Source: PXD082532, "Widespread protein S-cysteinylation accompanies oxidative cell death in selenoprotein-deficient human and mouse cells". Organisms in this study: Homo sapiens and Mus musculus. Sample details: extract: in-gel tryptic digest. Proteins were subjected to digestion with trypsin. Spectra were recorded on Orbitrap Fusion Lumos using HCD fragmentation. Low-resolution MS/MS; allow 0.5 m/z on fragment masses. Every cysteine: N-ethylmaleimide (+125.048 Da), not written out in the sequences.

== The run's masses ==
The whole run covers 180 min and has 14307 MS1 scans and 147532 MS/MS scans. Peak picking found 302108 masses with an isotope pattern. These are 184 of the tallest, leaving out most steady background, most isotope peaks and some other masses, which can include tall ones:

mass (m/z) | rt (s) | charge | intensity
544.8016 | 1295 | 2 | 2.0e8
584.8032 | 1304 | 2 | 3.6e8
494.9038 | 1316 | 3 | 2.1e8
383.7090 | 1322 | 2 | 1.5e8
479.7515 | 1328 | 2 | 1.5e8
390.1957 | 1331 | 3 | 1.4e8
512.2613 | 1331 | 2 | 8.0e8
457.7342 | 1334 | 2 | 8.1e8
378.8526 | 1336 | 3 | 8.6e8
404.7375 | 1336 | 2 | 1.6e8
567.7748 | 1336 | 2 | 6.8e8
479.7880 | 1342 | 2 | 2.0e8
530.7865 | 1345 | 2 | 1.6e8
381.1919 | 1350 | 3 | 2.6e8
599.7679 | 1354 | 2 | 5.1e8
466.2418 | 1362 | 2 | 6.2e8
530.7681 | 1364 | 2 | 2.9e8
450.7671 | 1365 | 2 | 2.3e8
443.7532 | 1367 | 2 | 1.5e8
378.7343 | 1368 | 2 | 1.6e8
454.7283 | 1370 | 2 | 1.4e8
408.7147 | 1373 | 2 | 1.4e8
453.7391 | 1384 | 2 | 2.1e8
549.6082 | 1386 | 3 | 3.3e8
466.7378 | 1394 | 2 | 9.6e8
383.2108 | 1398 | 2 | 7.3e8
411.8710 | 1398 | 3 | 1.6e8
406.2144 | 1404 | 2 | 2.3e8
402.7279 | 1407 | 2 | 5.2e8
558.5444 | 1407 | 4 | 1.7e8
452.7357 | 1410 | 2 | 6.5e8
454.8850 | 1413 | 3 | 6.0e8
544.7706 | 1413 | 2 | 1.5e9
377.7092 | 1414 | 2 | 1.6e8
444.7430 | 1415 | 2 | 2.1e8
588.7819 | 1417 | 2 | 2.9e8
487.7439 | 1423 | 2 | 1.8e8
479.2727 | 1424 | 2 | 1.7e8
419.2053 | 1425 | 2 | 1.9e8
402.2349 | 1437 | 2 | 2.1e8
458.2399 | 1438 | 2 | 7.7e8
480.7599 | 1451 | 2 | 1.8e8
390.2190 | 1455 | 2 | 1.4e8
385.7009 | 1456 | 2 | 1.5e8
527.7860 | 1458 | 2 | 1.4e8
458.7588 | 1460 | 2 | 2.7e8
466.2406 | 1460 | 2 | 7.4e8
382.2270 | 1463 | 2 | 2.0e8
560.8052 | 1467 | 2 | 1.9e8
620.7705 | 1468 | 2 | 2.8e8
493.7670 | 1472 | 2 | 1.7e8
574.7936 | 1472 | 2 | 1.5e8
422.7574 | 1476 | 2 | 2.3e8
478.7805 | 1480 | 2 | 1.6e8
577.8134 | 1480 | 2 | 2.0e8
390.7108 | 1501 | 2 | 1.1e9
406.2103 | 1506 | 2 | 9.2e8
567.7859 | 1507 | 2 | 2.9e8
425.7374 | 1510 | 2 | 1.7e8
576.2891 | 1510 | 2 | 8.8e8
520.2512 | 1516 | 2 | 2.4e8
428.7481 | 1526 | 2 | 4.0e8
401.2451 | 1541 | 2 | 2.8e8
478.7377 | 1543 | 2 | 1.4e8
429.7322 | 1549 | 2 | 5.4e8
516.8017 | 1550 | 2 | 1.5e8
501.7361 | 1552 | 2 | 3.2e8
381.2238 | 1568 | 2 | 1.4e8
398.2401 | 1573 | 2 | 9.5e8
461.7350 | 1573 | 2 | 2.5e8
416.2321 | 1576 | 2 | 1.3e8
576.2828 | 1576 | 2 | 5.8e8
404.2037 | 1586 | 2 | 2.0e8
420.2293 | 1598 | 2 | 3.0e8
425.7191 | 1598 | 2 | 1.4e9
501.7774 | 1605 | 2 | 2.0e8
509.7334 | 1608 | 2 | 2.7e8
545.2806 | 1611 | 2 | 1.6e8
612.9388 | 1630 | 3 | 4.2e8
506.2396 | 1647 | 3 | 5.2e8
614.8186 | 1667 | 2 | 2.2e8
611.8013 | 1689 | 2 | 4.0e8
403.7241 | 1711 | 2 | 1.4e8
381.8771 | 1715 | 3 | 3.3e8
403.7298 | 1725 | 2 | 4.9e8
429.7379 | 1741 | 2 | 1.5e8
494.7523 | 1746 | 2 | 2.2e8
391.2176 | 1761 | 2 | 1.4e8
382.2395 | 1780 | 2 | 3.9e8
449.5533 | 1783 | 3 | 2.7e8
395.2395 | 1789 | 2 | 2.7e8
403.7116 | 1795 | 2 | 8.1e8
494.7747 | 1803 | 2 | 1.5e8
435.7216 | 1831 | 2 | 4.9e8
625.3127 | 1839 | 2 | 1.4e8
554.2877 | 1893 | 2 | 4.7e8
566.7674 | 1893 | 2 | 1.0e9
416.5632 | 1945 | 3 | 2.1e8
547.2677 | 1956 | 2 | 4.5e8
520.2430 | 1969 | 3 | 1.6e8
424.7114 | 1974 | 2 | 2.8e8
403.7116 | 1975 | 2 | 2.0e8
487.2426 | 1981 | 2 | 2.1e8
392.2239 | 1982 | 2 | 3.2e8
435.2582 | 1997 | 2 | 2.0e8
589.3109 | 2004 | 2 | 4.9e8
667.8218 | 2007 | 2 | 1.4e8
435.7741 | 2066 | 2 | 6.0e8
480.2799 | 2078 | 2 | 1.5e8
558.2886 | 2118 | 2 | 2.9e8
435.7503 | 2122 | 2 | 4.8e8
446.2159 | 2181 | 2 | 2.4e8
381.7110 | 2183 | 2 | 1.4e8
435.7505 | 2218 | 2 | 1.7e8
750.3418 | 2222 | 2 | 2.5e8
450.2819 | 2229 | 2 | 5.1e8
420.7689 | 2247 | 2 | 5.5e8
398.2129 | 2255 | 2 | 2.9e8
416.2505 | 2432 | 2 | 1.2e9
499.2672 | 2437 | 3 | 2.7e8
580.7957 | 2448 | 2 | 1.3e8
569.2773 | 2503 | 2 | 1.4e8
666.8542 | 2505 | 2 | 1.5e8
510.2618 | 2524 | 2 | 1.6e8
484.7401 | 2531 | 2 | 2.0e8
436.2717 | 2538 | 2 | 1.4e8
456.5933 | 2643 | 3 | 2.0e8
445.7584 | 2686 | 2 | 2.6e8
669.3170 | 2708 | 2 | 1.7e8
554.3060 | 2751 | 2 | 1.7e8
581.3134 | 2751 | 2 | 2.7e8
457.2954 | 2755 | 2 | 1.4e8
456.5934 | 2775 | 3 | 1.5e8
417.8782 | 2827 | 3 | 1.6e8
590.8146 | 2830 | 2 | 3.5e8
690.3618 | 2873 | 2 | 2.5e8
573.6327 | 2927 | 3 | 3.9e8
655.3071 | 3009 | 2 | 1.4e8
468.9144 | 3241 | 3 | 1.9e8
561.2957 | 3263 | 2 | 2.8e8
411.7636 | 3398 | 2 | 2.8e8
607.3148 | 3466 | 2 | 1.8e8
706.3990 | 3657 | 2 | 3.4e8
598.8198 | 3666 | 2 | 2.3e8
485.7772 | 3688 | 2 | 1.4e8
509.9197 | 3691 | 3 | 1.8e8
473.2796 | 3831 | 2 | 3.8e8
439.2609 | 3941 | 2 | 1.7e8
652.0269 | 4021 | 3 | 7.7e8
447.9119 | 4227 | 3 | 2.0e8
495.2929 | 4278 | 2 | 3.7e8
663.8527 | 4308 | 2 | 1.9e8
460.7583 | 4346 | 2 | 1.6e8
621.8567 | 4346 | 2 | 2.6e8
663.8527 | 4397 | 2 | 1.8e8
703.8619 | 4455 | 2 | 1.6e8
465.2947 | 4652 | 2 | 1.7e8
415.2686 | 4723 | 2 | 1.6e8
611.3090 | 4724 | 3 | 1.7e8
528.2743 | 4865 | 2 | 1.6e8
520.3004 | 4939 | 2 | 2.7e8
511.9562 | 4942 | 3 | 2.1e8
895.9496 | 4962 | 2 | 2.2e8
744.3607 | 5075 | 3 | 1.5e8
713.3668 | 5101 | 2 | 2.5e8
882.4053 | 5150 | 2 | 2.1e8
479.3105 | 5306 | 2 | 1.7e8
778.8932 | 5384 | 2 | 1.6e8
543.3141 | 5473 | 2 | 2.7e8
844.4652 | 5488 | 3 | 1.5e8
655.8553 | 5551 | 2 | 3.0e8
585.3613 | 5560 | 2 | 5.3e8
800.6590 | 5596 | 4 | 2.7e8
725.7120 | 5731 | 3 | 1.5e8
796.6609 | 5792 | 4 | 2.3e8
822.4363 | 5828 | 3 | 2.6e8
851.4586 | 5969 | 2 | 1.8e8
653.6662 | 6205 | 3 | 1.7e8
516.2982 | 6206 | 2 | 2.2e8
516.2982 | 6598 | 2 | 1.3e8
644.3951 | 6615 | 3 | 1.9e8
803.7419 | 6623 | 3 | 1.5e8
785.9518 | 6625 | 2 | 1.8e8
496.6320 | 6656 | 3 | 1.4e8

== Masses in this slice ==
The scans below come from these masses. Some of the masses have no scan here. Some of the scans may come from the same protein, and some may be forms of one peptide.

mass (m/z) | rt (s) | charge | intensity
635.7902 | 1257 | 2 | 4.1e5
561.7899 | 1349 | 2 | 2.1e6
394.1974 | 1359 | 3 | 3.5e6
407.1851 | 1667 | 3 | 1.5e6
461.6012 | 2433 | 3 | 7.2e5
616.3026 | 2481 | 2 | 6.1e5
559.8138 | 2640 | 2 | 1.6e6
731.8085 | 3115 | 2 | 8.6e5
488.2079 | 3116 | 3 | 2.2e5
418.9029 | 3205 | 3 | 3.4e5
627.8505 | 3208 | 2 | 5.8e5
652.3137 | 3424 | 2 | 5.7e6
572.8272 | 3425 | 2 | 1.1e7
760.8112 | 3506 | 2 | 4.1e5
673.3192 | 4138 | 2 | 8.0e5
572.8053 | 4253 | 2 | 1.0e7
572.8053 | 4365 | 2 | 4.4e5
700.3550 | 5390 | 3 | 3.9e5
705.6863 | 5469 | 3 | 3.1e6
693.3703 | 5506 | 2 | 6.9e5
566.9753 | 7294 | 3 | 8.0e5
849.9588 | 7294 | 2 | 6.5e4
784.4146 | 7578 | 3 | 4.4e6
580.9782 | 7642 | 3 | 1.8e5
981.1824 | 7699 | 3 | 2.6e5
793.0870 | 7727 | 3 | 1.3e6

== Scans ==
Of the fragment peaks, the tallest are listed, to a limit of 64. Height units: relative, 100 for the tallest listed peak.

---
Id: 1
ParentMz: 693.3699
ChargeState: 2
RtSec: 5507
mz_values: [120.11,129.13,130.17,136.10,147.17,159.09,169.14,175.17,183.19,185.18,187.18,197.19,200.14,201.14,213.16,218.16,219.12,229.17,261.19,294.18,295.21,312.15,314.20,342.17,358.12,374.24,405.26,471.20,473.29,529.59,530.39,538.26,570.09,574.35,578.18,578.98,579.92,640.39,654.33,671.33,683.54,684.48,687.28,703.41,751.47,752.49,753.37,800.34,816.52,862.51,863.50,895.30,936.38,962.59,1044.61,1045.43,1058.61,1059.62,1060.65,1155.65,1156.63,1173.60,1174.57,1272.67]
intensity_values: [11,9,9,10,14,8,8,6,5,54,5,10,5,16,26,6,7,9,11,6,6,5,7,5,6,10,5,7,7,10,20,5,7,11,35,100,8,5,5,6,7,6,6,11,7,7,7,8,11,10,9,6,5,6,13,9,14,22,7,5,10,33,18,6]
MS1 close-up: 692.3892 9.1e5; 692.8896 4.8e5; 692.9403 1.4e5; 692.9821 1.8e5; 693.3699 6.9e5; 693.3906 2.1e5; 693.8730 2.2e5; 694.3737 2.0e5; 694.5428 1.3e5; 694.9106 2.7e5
Likeliest peptide: LVECLETVLNK 99%
From: AP-2 complex subunit alpha-1 (AP2A1, O95782, Homo sapiens)
Peaks accounted for:
129.13 → y1-H2O
130.17 → y1-NH3
147.17 → y1
185.18 → a2
213.16 → b2
261.19 → y2
314.20 → a3
342.17 → b3
374.24 → y3
473.29 → y4
574.35 → y5
703.41 → y6
816.52 → y7
1044.61 → y8
1045.43 → y8 M+1
1155.65 → y9-H2O
1156.63 → y9-NH3
1173.60 → y9
1174.57 → y9 M+1
1272.67 → y10

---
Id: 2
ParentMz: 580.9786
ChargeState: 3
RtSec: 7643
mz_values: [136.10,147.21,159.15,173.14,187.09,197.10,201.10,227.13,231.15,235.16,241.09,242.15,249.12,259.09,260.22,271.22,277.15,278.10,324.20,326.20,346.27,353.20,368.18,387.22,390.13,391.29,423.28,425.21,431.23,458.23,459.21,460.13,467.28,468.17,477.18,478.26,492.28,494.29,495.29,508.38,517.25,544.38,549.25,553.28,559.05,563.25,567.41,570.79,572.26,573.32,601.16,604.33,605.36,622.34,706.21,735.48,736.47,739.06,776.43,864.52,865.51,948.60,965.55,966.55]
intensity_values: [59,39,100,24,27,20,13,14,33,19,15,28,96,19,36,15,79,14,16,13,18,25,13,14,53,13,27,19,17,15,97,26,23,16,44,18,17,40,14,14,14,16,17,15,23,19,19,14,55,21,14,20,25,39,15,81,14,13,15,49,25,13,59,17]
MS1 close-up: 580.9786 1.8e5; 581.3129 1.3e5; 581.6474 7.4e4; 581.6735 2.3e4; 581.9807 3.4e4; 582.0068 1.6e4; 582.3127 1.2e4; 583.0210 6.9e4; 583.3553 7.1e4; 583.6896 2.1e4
Likeliest peptide: [+42.0106]-AYLSIWTELQAYIK 85% / something unlisted 15%
From: Adenylyl cyclase-associated protein 1 (CAP1, Q01518, Homo sapiens)
Peaks accounted for:
136.10 → imm Y
147.21 → y1
159.15 → imm W
249.12 → a2
259.09 → b2-H2O
260.22 → y2
277.15 → b2
390.13 → b3
391.29 → b3 M+1
423.28 → y3
459.21 → b4-H2O
460.13 → b4-H2O M+1
477.18 → b4
478.26 → b4 M+1
494.29 → y4
495.29 → y4 M+1
604.33 → y5-H2O
605.36 → y5-NH3
622.34 → y5
735.48 → y6
736.47 → y6 M+1
776.43 → b6
864.52 → y7
865.51 → y7 M+1
965.55 → y8
966.55 → y8 M+1

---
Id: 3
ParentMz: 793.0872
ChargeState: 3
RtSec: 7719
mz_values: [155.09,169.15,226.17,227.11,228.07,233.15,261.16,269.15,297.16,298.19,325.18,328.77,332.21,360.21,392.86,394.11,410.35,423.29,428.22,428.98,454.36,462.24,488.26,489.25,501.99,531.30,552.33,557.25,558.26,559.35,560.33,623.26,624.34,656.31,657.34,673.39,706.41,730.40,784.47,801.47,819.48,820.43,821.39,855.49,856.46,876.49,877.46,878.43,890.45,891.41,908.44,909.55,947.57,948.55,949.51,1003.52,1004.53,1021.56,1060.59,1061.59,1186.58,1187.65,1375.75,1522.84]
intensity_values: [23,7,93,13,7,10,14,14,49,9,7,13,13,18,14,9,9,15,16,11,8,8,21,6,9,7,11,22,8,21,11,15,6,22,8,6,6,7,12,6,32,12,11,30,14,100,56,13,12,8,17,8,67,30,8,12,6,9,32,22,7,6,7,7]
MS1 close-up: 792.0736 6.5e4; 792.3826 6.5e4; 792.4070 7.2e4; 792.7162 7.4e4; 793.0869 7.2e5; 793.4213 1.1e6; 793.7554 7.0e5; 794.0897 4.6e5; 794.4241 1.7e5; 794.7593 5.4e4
Likeliest peptide: [+26.0157]-AGAAPYVQAFDSLLAGPVAEYLK 90%
From: Adenylyl cyclase-associated protein 1 (CAP1, Q01518, Homo sapiens)
Peaks accounted for:
155.09 → b2
226.17 → b3
269.15 → a4
297.16 → b4
328.77 → b7++
392.86 → b8++
394.11 → b5
410.35 → y7++
423.29 → y3
428.22 → b9++
501.99 → b10++
531.30 → y10++
552.33 → y4
557.25 → b6
558.26 → b6 M+1
559.35 → b11++
623.26 → y5
624.34 → y5 M+1
656.31 → b7
657.34 → b7 M+1
784.47 → b8
801.47 → y7-H2O
819.48 → y7
820.43 → y7 M+1
855.49 → b9
856.46 → b9 M+1
876.49 → y8
877.46 → y8 M+1
947.57 → y9
948.55 → y9 M+1
1060.59 → y10
1061.59 → y10 M+1
1186.58 → b12-H2O
1187.65 → b12-H2O M+1
1375.75 → y13
1522.84 → y14

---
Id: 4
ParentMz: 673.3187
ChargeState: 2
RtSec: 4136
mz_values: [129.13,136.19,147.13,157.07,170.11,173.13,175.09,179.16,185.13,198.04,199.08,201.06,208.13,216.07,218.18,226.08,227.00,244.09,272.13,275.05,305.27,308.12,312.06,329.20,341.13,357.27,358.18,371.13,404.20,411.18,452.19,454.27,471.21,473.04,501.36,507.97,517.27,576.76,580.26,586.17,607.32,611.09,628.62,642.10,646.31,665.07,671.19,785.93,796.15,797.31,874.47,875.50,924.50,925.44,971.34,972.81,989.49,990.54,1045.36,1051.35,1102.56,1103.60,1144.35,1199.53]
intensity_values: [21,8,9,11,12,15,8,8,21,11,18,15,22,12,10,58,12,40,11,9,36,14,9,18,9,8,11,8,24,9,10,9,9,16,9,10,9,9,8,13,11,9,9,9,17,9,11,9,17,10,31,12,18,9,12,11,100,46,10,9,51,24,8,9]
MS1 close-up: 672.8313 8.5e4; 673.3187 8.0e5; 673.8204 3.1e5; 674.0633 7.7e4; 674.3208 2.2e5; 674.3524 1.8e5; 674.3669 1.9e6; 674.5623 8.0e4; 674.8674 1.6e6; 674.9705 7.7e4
Likeliest peptide: [+42.0106]-NSLDCEIVSAK 85% / something unlisted 15%
From: Adenylyl cyclase-associated protein 1 (CAP1, Q01518, Homo sapiens)
Peaks accounted for:
129.13 → a1 or y1-H2O
147.13 → y1
157.07 → b1
216.07 → a2
218.18 → y2
226.08 → b2-H2O
244.09 → b2
305.27 → y3
329.20 → a3
357.27 → b3
404.20 → y4
454.27 → b4-H2O
517.27 → y5
646.31 → y6
874.47 → y7
875.50 → y7 M+1
989.49 → y8
990.54 → y8 M+1
1102.56 → y9
1103.60 → y9 M+1
1199.53 → b10

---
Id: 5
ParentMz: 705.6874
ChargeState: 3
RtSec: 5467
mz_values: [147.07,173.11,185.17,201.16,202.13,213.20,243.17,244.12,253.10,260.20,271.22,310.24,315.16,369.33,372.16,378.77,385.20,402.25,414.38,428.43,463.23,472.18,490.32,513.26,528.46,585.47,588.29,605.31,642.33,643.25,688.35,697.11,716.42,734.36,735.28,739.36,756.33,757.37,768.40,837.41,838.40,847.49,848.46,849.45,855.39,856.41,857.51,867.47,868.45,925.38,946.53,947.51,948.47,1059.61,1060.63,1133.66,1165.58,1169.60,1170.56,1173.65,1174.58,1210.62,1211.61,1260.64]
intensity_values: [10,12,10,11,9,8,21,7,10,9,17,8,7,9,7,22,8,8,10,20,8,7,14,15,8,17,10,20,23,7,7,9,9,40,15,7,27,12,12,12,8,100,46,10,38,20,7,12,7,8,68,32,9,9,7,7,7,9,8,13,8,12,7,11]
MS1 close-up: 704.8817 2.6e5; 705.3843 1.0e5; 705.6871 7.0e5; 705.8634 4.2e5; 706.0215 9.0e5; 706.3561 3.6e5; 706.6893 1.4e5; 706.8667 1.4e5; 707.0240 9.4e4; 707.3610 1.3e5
Likeliest peptide: [+42.0106]-VENQENVSNLVIEDTELK 75% / something unlisted 25%
From: Adenylyl cyclase-associated protein 1 (CAP1, Q01518, Homo sapiens), if the peptide is right
Peaks accounted for:
147.07 → y1
243.17 → a2 or y2-NH3
253.10 → b2-H2O
260.20 → y2
271.22 → b2
372.16 → y3-NH3
385.20 → b3
490.32 → y4
513.26 → b4
585.47 → b10++
588.29 → y5-NH3
605.31 → y5
642.33 → b5
643.25 → b5 M+1
716.42 → y6-H2O
734.36 → y6
735.28 → y6 M+1
739.36 → b6-NH3
756.33 → b6
757.37 → b6 M+1
837.41 → b7-H2O
847.49 → y7
848.46 → y7 M+1
855.39 → b7
856.41 → b7 M+1
925.38 → b8-NH3
946.53 → y8
947.51 → y8 M+1
1059.61 → y9
1060.63 → y9 M+1
1169.60 → b10
1173.65 → y10
1174.58 → y10 M+1
1260.64 → y11

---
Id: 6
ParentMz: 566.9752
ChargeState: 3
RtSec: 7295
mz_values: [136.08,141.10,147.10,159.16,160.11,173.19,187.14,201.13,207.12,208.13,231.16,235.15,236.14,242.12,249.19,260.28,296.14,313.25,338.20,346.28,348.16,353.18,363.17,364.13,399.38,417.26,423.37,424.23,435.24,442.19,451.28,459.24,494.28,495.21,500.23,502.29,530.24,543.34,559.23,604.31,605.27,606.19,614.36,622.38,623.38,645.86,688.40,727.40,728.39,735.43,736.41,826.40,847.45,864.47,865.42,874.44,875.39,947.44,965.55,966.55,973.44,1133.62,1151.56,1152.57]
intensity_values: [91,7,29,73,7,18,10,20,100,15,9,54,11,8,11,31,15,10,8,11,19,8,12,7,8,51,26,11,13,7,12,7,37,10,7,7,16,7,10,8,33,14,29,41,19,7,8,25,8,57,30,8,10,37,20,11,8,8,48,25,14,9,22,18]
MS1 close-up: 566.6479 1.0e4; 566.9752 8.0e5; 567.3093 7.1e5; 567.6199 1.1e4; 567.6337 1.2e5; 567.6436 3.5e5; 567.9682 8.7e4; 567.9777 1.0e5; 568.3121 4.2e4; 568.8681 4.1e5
Against scan 2, this peptide measures about 42.01 Da lighter. Shared peaks include scan 2's y1, y2, y3, y4, y5, y6, y7 and y8. Moved by the same mass: scan 2's b2 to 235.15, b3 to 348.16, b4 to 435.24.
Likeliest peptide: AYLSIWTELQAYIK 99%
From: Adenylyl cyclase-associated protein 1 (CAP1, Q01518, Homo sapiens)
Peaks accounted for:
136.08 → imm Y
147.10 → y1
159.16 → imm W
207.12 → a2
235.15 → b2
242.12 → y2-H2O
260.28 → y2
348.16 → b3
417.26 → b4-H2O
423.37 → y3
435.24 → b4
494.28 → y4
495.21 → y4 M+1
530.24 → b5-H2O or b9-H2O++
604.31 → y5-H2O
622.38 → y5
623.38 → y5 M+1
735.43 → y6
736.41 → y6 M+1
847.45 → y7-NH3
864.47 → y7
865.42 → y7 M+1
965.55 → y8
966.55 → y8 M+1
1133.62 → y9-H2O
1151.56 → y9
1152.57 → y9 M+1

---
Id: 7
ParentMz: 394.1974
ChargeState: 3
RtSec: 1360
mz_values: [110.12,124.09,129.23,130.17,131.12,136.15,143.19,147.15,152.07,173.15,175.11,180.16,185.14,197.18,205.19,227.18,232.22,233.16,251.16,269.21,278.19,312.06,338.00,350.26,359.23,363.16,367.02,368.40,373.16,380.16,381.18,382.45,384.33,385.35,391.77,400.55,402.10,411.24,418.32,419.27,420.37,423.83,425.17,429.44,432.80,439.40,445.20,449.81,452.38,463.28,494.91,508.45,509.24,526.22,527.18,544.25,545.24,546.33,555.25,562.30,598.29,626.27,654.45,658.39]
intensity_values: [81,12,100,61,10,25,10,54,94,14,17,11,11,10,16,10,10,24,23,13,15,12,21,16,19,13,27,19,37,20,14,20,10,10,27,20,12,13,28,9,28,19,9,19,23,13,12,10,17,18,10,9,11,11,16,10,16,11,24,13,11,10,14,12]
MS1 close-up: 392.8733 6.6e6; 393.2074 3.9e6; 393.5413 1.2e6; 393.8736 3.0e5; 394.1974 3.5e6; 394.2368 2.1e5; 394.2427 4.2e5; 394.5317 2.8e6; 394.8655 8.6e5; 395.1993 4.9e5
Likeliest peptide: [+42.0106]-HAEM[+15.9949]VHTGLK 85% / something unlisted 15%
From: Adenylyl cyclase-associated protein 1 (CAP1, Q01518, Homo sapiens)
Peaks accounted for:
110.12 → imm H
129.23 → y1-H2O
147.15 → y1
152.07 → a1
180.16 → b1
233.16 → b2-H2O
251.16 → b2
278.19 → y5++
373.16 → b6-H2O++
380.16 → b3
382.45 → b6++
418.32 → y4
419.27 → y4 M+1
432.80 → b7++
527.18 → b4
626.27 → b5
654.45 → y6

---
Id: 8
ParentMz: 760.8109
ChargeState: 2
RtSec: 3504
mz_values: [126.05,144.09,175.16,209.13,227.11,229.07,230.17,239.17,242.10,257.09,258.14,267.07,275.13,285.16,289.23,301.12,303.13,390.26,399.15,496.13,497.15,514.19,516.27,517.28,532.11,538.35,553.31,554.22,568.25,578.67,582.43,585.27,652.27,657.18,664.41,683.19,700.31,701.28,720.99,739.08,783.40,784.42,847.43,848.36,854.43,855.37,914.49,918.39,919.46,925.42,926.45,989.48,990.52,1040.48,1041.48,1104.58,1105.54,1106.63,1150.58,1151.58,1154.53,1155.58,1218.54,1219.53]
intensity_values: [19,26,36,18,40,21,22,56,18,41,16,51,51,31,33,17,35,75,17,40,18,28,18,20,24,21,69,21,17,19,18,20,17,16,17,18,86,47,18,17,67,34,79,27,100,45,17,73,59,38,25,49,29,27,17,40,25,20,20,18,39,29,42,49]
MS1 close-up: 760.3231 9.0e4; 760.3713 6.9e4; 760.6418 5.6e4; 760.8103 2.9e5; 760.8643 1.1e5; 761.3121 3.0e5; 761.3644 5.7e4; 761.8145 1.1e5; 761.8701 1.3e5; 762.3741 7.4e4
Likeliest peptide: [+42.0106]-EMNDAAM[+15.9949]FYTNR 40% / something unlisted 60%
From: Adenylyl cyclase-associated protein 1 (CAP1, Q01518, Homo sapiens), if the peptide is right
Peaks accounted for:
144.09 → a1
175.16 → y1
275.13 → a2
285.16 → b2-H2O
289.23 → y2
303.13 → b2
390.26 → y3
399.15 → b3-H2O
514.19 → b4-H2O
532.11 → b4
553.31 → y4
554.22 → y4 M+1
585.27 → b5-H2O
657.18 → b6-NH3
700.31 → y5
701.28 → y5 M+1
847.43 → y6
848.36 → y6 M+1
918.39 → y7
989.48 → y8
990.52 → y8 M+1
1104.58 → y9
1105.54 → y9 M+1
1218.54 → y10

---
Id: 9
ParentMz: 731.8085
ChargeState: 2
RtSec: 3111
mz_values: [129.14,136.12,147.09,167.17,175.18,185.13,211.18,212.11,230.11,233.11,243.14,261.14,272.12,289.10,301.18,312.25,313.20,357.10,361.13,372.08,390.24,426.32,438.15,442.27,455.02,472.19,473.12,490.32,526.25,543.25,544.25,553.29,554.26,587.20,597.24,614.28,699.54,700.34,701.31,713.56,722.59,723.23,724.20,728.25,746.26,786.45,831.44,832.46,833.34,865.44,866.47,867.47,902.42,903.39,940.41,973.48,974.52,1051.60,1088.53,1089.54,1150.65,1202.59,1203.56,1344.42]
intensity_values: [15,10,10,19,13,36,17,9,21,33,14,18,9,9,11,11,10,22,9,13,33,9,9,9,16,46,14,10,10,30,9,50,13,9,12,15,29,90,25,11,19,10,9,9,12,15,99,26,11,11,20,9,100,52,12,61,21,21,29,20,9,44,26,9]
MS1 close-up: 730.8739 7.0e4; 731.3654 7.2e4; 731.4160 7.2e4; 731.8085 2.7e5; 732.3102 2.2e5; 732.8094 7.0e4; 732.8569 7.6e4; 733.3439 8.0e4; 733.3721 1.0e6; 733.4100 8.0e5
Likeliest peptide: EMNDAAMFYTNR 99%
From: Adenylyl cyclase-associated protein 1 (CAP1, Q01518, Homo sapiens)
Peaks accounted for:
136.12 → imm Y
175.18 → y1
233.11 → a2
243.14 → b2-H2O
261.14 → b2
272.12 → y2-NH3
289.10 → y2
357.10 → b3-H2O
390.24 → y3
472.19 → b4-H2O
490.32 → b4
543.25 → b5-H2O
553.29 → y4
554.26 → y4 M+1
614.28 → b6-H2O
700.34 → y5
701.31 → y5 M+1
746.26 → b7-NH3
831.44 → y6
832.46 → y6 M+1
902.42 → y7
903.39 → y7 M+1
973.48 → y8
974.52 → y8 M+1
1088.53 → y9
1089.54 → y9 M+1
1202.59 → y10
1203.56 → y10 M+1

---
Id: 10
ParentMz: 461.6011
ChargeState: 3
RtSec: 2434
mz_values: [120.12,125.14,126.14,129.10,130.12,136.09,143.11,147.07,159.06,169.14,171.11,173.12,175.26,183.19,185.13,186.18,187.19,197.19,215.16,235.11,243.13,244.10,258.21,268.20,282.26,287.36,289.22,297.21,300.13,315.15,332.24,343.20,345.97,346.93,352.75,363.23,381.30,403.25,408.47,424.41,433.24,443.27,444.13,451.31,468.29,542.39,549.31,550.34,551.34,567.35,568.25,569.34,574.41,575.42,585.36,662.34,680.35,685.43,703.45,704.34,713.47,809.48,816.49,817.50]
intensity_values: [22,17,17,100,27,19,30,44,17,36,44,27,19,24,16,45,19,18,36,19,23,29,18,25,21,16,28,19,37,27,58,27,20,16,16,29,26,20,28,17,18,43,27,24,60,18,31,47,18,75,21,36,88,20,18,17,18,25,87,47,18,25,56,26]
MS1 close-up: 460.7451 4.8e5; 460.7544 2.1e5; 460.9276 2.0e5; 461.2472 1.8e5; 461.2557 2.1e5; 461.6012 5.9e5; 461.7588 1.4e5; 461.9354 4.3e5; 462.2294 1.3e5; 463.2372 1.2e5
Likeliest peptide: [+42.0106]-KEPAVLELEGKK 90%
From: Adenylyl cyclase-associated protein 1 (CAP1, Q01518, Homo sapiens)
Peaks accounted for:
129.10 → y1-H2O
143.11 → a1
147.07 → y1
171.11 → b1
258.21 → y2-NH3
300.13 → b2
332.24 → y3
468.29 → b4
542.39 → y10++
549.31 → b5-H2O
550.34 → b5-NH3
551.34 → b5-NH3 M+1
567.35 → b5
568.25 → b5 M+1
574.41 → y5
575.42 → y5 M+1
680.35 → b6
703.45 → y6
704.34 → y6 M+1
809.48 → b7
816.49 → y7
817.50 → y7 M+1

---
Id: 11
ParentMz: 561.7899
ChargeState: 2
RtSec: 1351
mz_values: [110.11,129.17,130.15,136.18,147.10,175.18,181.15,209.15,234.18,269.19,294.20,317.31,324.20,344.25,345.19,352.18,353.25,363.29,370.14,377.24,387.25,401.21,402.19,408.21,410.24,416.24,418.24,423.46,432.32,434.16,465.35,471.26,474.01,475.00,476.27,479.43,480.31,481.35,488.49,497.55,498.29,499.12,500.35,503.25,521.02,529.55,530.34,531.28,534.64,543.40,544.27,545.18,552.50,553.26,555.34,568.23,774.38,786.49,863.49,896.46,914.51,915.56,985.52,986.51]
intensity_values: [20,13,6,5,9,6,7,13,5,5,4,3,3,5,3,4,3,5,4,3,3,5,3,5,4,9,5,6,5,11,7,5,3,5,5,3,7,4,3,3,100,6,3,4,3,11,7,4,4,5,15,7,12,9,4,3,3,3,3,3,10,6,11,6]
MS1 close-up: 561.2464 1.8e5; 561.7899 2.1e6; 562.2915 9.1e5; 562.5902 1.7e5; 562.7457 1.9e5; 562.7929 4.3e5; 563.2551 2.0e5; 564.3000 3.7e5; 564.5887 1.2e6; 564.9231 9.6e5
Relative to scan 7, the neutral mass is about 58.01 Da lighter. Shared peaks include that scan's y1 and y4. Moved by the same mass: that scan's b5 to 568.23.
Likeliest peptide: HAEMVHTGLK 99%
From: Adenylyl cyclase-associated protein 1 (CAP1, Q01518, Homo sapiens)
Peaks accounted for:
129.17 → y1-H2O
147.10 → y1
181.15 → a2
209.15 → b2
317.31 → y3
401.21 → y4-NH3
418.24 → y4
552.50 → prec-H2O++
555.34 → y5
568.23 → b5
863.49 → b8
896.46 → y8-H2O
914.51 → y8
915.56 → y8 M+1
985.52 → y9
986.51 → y9 M+1

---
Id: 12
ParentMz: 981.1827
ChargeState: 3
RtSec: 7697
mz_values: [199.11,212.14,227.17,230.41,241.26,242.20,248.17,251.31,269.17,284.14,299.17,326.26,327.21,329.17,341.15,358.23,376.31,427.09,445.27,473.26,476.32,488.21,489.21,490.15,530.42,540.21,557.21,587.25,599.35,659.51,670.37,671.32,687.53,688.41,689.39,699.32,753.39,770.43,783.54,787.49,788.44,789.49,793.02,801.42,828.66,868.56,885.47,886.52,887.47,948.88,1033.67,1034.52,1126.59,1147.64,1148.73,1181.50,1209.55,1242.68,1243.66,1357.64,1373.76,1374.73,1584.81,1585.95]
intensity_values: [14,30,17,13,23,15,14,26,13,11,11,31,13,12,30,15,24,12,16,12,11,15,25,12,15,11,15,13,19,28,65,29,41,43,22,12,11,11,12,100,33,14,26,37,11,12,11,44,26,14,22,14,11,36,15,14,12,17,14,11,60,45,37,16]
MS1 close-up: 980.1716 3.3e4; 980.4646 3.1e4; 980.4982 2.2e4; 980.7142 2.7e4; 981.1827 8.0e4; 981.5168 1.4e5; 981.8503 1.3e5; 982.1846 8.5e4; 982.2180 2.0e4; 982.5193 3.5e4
Likeliest peptide: [+42.0106]-LLGFGSALLDNVDPNPENFVGAGIIQTK 70% / something unlisted 30%
From: AP-2 complex subunit alpha-1 (AP2A1, O95782, Homo sapiens), if the peptide is right
Peaks accounted for:
241.26 → a2
248.17 → y2
269.17 → b2
326.26 → b3
358.23 → y3-H2O
376.31 → y3
445.27 → a4
473.26 → b4
489.21 → y4
530.42 → b5
599.35 → b6-H2O
659.51 → y6
670.37 → b7-H2O
671.32 → b7-H2O M+1
687.53 → y13++
688.41 → b7
689.39 → b7 M+1
770.43 → y8-NH3
783.54 → b8-H2O
787.49 → y8
788.44 → y8 M+1
793.02 → y15++
801.42 → b8
868.56 → y9-H2O
886.52 → y9
887.47 → y9 M+1
1033.67 → y10
1034.52 → y10 M+1
1126.59 → b11-NH3
1147.64 → y11
1148.73 → y11 M+1
1242.68 → b12
1243.66 → b12 M+1
1357.64 → b13
1373.76 → y13
1374.73 → y13 M+1
1584.81 → y15
1585.95 → y15 M+1

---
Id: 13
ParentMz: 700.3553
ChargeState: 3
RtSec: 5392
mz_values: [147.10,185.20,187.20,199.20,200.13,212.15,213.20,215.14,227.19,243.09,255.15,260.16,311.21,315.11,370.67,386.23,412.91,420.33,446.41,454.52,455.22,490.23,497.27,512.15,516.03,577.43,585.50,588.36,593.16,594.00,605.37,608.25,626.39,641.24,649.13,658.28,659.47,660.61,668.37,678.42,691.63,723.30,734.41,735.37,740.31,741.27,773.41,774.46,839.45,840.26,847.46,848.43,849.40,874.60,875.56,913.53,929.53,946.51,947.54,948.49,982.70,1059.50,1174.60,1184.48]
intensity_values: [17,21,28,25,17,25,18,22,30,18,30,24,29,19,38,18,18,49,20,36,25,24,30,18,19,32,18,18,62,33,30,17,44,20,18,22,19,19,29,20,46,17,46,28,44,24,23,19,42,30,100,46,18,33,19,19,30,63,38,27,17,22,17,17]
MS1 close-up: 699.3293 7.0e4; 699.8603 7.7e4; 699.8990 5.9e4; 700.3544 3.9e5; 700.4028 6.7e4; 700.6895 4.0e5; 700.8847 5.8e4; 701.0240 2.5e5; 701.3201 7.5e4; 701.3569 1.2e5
Likeliest peptide: [+26.0157]-VENQENVSNLVIEDTELK 80% / something unlisted 20%
From: Adenylyl cyclase-associated protein 1 (CAP1, Q01518, Homo sapiens), if the peptide is right
Peaks accounted for:
147.10 → y1
227.19 → a2
255.15 → b2
260.16 → y2
420.33 → b7++
490.23 → y4
497.27 → b4
577.43 → b10++
588.36 → y5-NH3
605.37 → y5
608.25 → b5-H2O
626.39 → b5
723.30 → b6-NH3
734.41 → y6
735.37 → y6 M+1
740.31 → b6
741.27 → b6 M+1
839.45 → b7
847.46 → y7
848.43 → y7 M+1
929.53 → y8-NH3
946.51 → y8
947.54 → y8 M+1
1059.50 → y9

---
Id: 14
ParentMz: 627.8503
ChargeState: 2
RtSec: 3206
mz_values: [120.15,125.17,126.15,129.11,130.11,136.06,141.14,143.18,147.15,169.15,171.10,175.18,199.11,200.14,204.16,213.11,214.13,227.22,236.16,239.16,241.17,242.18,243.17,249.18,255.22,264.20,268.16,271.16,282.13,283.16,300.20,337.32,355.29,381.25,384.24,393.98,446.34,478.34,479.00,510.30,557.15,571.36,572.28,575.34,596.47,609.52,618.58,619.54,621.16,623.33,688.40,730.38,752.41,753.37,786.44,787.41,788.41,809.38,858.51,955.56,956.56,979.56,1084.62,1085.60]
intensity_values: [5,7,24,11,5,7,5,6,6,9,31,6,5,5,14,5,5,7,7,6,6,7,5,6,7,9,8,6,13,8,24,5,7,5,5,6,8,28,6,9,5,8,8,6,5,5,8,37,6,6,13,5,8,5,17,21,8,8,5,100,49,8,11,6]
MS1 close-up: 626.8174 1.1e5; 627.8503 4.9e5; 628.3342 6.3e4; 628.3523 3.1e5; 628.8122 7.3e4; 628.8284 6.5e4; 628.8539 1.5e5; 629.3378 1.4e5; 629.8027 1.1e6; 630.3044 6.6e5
Relative to scan 10, this peptide measures about 128.10 Da lighter. Shared peaks include that scan's b1, b2, b7 and y1. Moved by the same mass, divided by the ion's charge: scan 10's y3 to 204.16 (y2 here), y5 to 446.34 (y4 here), y6 to 575.34 (y5 here), y7 to 688.40 (y6 here), y10++ to 478.34 (y9++ here).
Likeliest peptide: [+42.0106]-KEPAVLELEGK 85% / something unlisted 15%
From: Adenylyl cyclase-associated protein 1 (CAP1, Q01518, Homo sapiens)
Peaks accounted for:
129.11 → y1-H2O
143.18 → a1
147.15 → y1
171.10 → b1
204.16 → y2
282.13 → b2-H2O
300.20 → b2
446.34 → y4
478.34 → y9++
575.34 → y5
688.40 → y6
787.41 → y7
788.41 → y7 M+1
809.38 → b7
858.51 → y8
955.56 → y9
956.56 → y9 M+1
1084.62 → y10
1085.60 → y10 M+1

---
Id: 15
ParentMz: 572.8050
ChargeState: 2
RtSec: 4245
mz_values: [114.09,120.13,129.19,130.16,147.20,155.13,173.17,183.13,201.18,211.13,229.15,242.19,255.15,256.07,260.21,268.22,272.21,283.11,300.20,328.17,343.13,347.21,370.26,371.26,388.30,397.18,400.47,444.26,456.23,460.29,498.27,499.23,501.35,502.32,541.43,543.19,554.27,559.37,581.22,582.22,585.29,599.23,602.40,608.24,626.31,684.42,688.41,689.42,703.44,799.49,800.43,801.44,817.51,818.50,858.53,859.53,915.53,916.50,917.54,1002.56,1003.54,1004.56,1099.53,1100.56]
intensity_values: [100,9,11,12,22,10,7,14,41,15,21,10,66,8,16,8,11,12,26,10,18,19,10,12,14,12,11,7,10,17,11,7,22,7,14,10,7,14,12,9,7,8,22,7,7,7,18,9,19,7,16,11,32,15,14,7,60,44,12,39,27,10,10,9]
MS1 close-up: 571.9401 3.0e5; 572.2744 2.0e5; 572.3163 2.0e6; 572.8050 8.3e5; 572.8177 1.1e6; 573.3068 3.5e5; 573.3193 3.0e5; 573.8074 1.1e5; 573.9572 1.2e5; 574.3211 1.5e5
Likeliest peptide: CVNTTLQIK 99%
From: Adenylyl cyclase-associated protein 1 (CAP1, Q01518, Homo sapiens)
Peaks accounted for:
129.19 → y1-H2O
147.20 → y1
201.18 → a1
242.19 → y2-H2O
260.21 → y2
300.20 → a2
328.17 → b2
370.26 → y3-H2O
371.26 → y3-NH3
388.30 → y3
501.35 → y4
502.32 → y4 M+1
543.19 → b4
585.29 → y5-NH3
602.40 → y5
626.31 → b5-H2O
703.44 → y6
799.49 → y7-H2O
800.43 → y7-NH3
817.51 → y7
818.50 → y7 M+1

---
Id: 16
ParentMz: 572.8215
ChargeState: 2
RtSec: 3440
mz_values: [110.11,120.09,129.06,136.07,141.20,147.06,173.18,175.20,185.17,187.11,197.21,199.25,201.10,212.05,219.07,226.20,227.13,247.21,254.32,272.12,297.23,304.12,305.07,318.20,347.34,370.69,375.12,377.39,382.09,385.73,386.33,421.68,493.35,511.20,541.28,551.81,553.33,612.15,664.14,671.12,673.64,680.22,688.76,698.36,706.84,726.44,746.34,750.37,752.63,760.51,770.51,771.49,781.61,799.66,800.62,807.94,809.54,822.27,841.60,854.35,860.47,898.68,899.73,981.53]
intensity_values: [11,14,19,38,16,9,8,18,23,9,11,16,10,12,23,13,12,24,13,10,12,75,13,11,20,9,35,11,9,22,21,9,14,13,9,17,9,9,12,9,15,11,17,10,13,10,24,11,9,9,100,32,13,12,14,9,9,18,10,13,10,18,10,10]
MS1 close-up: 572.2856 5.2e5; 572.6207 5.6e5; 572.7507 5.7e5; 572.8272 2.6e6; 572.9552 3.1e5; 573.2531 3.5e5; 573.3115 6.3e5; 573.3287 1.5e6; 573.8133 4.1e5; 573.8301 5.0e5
Likeliest peptide: [+26.0157]-YGGAPQALTLK 85% / something unlisted 15%
From: AP-2 complex subunit alpha-1 (AP2A1, O95782, Homo sapiens)
Peaks accounted for:
129.06 → y1-H2O
136.07 → imm Y
147.06 → y1
219.07 → a2
247.21 → b2
304.12 → b3
375.12 → b4
673.64 → y6
770.51 → y7
771.49 → y7 M+1
841.60 → y8
898.68 → y9
899.73 → y9 M+1
981.53 → b10-NH3

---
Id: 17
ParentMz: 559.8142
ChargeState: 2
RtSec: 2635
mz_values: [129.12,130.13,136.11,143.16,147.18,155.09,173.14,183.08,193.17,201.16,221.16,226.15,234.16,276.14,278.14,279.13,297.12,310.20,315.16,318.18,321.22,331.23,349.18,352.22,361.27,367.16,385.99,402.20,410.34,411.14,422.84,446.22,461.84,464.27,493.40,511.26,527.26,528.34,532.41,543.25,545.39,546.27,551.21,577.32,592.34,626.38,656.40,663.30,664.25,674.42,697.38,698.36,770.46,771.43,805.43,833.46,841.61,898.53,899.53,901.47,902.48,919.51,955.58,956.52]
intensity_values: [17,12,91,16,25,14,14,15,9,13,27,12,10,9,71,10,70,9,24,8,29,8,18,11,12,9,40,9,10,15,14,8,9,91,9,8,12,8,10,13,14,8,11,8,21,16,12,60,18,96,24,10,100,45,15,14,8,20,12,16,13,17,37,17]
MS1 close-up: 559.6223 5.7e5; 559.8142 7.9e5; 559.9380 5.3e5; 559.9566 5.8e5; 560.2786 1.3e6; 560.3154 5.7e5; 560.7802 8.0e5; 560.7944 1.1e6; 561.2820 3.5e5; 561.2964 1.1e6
Compared with scan 16, this peptide measures about 26.01 Da lighter. Recurring here: that scan's y1, y7, y8 and y9. Shifted by that mass: that scan's b2 to 221.16, b3 to 278.14, b4 to 349.18.
Likeliest peptide: YGGAPQALTLK 99%
From: AP-2 complex subunit alpha-1 (AP2A1, O95782, Homo sapiens)
Peaks accounted for:
129.12 → y1-H2O
147.18 → y1
193.17 → a2
221.16 → b2
278.14 → b3
321.22 → a4
331.23 → b4-H2O
349.18 → b4
361.27 → y3
385.99 → y7++
446.22 → b5
545.39 → y5
656.40 → y6-NH3
770.46 → y7
771.43 → y7 M+1
841.61 → y8
898.53 → y9
899.53 → y9 M+1
955.58 → y10
956.52 → y10 M+1

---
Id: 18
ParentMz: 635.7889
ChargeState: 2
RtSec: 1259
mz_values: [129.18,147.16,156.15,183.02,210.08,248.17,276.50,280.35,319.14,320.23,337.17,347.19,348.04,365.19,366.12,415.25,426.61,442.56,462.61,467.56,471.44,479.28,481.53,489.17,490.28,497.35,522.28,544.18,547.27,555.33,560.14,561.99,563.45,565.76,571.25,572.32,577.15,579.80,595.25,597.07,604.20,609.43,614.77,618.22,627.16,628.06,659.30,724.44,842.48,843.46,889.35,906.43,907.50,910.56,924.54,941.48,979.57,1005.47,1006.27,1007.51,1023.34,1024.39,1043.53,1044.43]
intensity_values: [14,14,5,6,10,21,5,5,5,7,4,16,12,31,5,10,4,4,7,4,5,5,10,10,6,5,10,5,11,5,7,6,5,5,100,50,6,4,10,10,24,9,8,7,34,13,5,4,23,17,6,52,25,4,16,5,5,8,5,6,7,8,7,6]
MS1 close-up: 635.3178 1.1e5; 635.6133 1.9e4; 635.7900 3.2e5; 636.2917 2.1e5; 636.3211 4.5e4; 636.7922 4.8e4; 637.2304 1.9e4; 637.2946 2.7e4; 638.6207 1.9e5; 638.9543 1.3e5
Likeliest peptide: [+42.0106]-ANHPM[+15.9949]DAEVTK 80% / something unlisted 20%
From: AP-2 complex subunit alpha-1 (AP2A1, O95782, Homo sapiens), if the peptide is right
Peaks accounted for:
129.18 → y1-H2O
147.16 → y1
210.08 → b2-H2O
248.17 → y2
337.17 → a3
347.19 → b3-H2O or y3
365.19 → b3
366.12 → b3 M+1
522.28 → y9++
547.27 → y5
627.16 → prec-H2O++
889.35 → y8-NH3
906.43 → y8
907.50 → y8 M+1
1005.47 → b9-H2O
1006.27 → b9-H2O M+1
1023.34 → b9
1043.53 → y9

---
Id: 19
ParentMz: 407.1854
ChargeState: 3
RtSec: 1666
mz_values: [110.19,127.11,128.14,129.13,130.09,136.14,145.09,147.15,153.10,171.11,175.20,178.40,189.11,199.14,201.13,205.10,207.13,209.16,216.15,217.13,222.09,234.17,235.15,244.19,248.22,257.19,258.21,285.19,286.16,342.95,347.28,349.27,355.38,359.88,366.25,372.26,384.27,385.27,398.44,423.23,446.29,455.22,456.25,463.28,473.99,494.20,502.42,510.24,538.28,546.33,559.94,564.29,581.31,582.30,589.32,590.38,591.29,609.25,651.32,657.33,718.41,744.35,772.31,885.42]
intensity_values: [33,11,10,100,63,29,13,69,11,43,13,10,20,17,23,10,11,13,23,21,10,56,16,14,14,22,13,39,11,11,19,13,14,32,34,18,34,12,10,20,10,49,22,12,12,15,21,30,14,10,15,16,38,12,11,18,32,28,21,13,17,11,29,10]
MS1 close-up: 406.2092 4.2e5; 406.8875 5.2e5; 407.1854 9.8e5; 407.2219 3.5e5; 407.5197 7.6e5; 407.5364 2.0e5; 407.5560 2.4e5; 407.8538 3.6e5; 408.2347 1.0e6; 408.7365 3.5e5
Likeliest peptide: TDGCHAYLSK 99%
From: Adenylyl cyclase-associated protein 1 (CAP1, Q01518, Homo sapiens)
Peaks accounted for:
110.19 → imm H
129.13 → y1-H2O
136.14 → imm Y
147.15 → y1
189.11 → a2
199.14 → b2-H2O
216.15 → y2-H2O
234.17 → y2
347.28 → y3
359.88 → y6++
473.99 → y7++
502.42 → y8++
510.24 → y4
559.94 → y9++
581.31 → y5
582.30 → y5 M+1
718.41 → y6

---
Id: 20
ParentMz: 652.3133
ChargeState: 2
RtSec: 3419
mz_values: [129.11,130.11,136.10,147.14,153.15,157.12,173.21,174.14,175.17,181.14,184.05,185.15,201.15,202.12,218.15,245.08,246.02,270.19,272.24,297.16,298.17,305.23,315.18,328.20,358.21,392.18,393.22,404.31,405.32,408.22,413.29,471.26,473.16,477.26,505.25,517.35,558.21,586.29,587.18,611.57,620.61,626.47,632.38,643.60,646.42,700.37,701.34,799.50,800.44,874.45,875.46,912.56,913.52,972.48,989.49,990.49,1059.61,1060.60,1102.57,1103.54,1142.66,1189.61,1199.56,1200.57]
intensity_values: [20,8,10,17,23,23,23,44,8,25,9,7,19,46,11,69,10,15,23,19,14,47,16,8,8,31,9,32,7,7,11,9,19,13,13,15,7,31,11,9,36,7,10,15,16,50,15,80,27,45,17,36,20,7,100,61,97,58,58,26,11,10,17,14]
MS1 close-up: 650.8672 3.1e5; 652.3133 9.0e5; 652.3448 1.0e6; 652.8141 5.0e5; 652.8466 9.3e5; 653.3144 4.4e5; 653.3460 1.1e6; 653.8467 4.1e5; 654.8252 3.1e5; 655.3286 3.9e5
Against scan 4, this peptide measures about 42.01 Da lighter. Shared peaks include that scan's y2, y3, y4, y5, y6, y7, y8 and y9. Moved by the same mass: scan 4's b2 to 202.12, b3 to 315.18.
Likeliest peptide: NSLDCEIVSAK 99%
From: Adenylyl cyclase-associated protein 1 (CAP1, Q01518, Homo sapiens)
Peaks accounted for:
129.11 → y1-H2O
147.14 → y1
174.14 → a2
184.05 → b2-H2O
201.15 → y2-NH3
202.12 → b2
218.15 → y2
297.16 → b3-H2O
305.23 → y3
315.18 → b3
404.31 → y4
405.32 → y4 M+1
413.29 → b4-NH3
517.35 → y5
643.60 → prec-H2O++
646.42 → y6
874.45 → y7
875.46 → y7 M+1
972.48 → y8-NH3
989.49 → y8
990.49 → y8 M+1
1102.57 → y9
1103.54 → y9 M+1
1189.61 → y10

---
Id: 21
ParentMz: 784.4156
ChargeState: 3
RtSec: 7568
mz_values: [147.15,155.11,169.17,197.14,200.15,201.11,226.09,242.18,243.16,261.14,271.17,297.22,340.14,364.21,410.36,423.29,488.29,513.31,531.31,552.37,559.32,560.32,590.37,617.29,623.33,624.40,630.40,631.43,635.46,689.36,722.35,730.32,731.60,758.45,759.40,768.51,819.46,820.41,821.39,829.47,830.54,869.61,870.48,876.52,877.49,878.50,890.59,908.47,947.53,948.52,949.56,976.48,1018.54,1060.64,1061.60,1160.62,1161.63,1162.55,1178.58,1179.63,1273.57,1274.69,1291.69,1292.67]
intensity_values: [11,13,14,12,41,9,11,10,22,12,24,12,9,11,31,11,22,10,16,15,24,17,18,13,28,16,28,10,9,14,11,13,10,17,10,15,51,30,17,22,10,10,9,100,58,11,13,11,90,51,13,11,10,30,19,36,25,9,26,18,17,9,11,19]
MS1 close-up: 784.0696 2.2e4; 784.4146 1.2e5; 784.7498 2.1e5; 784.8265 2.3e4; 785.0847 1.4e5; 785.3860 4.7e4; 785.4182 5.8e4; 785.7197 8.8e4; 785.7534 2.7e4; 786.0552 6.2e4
Against scan 3, this peptide measures about 26.01 Da lighter. Shared peaks include that scan's y3, y4, y5, y7, y7++, y8, y9 and y10. Shifted by that mass: that scan's b3 to 200.15, b4 to 271.17, b6 to 531.31, b7 to 630.40, b8 to 758.45.
Likeliest peptide: AGAAPYVQAFDSLLAGPVAEYLK 99%
From: Adenylyl cyclase-associated protein 1 (CAP1, Q01518, Homo sapiens)
Peaks accounted for:
147.15 → y1
200.15 → b3
242.18 → y2-H2O
243.16 → y2-NH3 or a4
271.17 → b4
410.36 → y7++
423.29 → y3
513.31 → b6-H2O
531.31 → b6
552.37 → y4
623.33 → y5
630.40 → b7
631.43 → b7 M+1
722.35 → y6
758.45 → b8
759.40 → b8 M+1
819.46 → y7
820.41 → y7 M+1
829.47 → b9
830.54 → b9 M+1
876.52 → y8
877.49 → y8 M+1
947.53 → y9
948.52 → y9 M+1
976.48 → b10
1060.64 → y10
1061.60 → y10 M+1
1160.62 → b12-H2O
1161.63 → b12-H2O M+1
1178.58 → b12
1179.63 → b12 M+1
1291.69 → b13

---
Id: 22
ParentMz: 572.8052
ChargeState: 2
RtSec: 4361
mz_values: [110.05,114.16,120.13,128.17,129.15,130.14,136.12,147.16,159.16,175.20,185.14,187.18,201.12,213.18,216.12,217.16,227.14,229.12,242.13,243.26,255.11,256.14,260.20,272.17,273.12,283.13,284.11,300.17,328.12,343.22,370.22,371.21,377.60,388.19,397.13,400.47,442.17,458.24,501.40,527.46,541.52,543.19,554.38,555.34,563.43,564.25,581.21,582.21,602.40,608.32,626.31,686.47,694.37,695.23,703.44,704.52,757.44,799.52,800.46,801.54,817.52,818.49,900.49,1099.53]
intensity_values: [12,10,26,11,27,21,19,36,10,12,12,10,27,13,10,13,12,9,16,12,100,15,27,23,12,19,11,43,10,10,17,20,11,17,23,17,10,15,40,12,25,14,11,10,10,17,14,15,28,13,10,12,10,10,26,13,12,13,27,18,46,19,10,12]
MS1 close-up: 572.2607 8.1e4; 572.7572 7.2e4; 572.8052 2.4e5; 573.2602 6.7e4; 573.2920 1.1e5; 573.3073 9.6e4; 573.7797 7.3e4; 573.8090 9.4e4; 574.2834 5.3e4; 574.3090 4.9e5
Same precursor as scan 15, but 2 min later. Recurring here: that scan's b4, y1, y2, y3, y4, y5, y6 and y7.
Likeliest peptide: CVNTTLQIK 99%
From: Adenylyl cyclase-associated protein 1 (CAP1, Q01518, Homo sapiens)
Peaks accounted for:
129.15 → y1-H2O
147.16 → y1
201.12 → a1
260.20 → y2
300.17 → a2
328.12 → b2
370.22 → y3-H2O
371.21 → y3-NH3
388.19 → y3
442.17 → b3
501.40 → y4
543.19 → b4
602.40 → y5
626.31 → b5-H2O
703.44 → y6
704.52 → y6 M+1
757.44 → b6
799.52 → y7-H2O
800.46 → y7-NH3
801.54 → y7-NH3 M+1
817.52 → y7
818.49 → y7 M+1

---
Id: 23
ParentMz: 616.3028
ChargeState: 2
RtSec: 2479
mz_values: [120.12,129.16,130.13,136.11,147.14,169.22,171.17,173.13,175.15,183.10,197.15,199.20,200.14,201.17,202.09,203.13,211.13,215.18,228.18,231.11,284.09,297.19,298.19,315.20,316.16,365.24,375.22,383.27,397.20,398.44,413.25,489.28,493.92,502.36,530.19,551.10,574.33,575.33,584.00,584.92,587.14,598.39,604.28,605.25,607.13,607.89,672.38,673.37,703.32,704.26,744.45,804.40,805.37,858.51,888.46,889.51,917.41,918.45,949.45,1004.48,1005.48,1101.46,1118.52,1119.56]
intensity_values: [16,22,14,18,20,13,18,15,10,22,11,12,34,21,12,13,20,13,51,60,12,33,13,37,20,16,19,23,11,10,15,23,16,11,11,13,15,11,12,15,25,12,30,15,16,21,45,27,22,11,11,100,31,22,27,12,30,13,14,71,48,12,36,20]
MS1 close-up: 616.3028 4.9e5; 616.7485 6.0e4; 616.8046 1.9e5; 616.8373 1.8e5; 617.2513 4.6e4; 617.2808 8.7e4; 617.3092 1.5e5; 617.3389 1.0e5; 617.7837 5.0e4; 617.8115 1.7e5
Likeliest peptide: INSITVDNCK 99%
From: Adenylyl cyclase-associated protein 1 (CAP1, Q01518, Homo sapiens)
Peaks accounted for:
129.16 → y1-H2O
147.14 → y1
200.14 → a2
211.13 → b2-NH3
228.18 → b2
297.19 → b3-H2O
315.20 → b3
375.22 → y2
489.28 → y3
604.28 → y4
605.25 → y4 M+1
703.32 → y5
704.26 → y5 M+1
804.40 → y6
805.37 → y6 M+1
917.41 → y7
918.45 → y7 M+1
1004.48 → y8
1005.48 → y8 M+1
1118.52 → y9
1119.56 → y9 M+1

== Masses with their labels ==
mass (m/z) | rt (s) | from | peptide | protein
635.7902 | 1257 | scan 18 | [+42.0106]-ANHPM[+15.9949]DAEVTK (uncertain) | AP2A1, if the peptide is right
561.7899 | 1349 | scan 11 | HAEMVHTGLK | CAP1
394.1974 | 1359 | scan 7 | [+42.0106]-HAEM[+15.9949]VHTGLK | CAP1
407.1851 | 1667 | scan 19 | TDGCHAYLSK | CAP1
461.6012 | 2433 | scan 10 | [+42.0106]-KEPAVLELEGKK | CAP1
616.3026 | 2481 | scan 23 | INSITVDNCK | CAP1
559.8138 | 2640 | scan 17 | YGGAPQALTLK | AP2A1
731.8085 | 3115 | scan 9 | EMNDAAMFYTNR | CAP1
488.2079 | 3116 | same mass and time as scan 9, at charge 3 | EMNDAAMFYTNR | CAP1
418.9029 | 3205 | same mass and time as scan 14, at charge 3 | [+42.0106]-KEPAVLELEGK | CAP1
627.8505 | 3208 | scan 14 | [+42.0106]-KEPAVLELEGK | CAP1
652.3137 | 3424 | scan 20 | NSLDCEIVSAK | CAP1
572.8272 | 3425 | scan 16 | [+26.0157]-YGGAPQALTLK | AP2A1
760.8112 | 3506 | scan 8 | [+42.0106]-EMNDAAM[+15.9949]FYTNR (only a guess) | CAP1, if the peptide is right
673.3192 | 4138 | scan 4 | [+42.0106]-NSLDCEIVSAK | CAP1
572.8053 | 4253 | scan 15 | CVNTTLQIK | CAP1
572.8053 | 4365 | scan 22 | CVNTTLQIK | CAP1
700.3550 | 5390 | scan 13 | [+26.0157]-VENQENVSNLVIEDTELK (uncertain) | CAP1, if the peptide is right
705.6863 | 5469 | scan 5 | [+42.0106]-VENQENVSNLVIEDTELK (uncertain) | CAP1, if the peptide is right
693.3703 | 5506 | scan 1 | LVECLETVLNK | AP2A1
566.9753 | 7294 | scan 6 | AYLSIWTELQAYIK | CAP1
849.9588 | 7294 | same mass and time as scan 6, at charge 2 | AYLSIWTELQAYIK | CAP1
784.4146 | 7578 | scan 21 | AGAAPYVQAFDSLLAGPVAEYLK | CAP1
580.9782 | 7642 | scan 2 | [+42.0106]-AYLSIWTELQAYIK | CAP1
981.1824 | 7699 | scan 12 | [+42.0106]-LLGFGSALLDNVDPNPENFVGAGIIQTK (uncertain) | AP2A1, if the peptide is right
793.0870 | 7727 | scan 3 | [+26.0157]-AGAAPYVQAFDSLLAGPVAEYLK | CAP1

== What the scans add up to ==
- Scans 1, 16 and 17: 2 peptides of AP-2 complex subunit alpha-1 (AP2A1, O95782, Homo sapiens). These scans cover residues 280-290 and 846-856 of its 977 residues. Scans 12 and 18 may belong here too.
- Scans 2, 3, 4, 6, 7, 9, 10, 11, 14, 15, 19, 20, 21, 22 and 23: 10 peptides of Adenylyl cyclase-associated protein 1 (CAP1, Q01518, Homo sapiens). These scans cover residues 38-60, 72-81, 156-167, 185-198, 317-328, 356-364, 367-376 and 413-433 of its 475 residues. Scans 5, 8 and 13 may belong here too.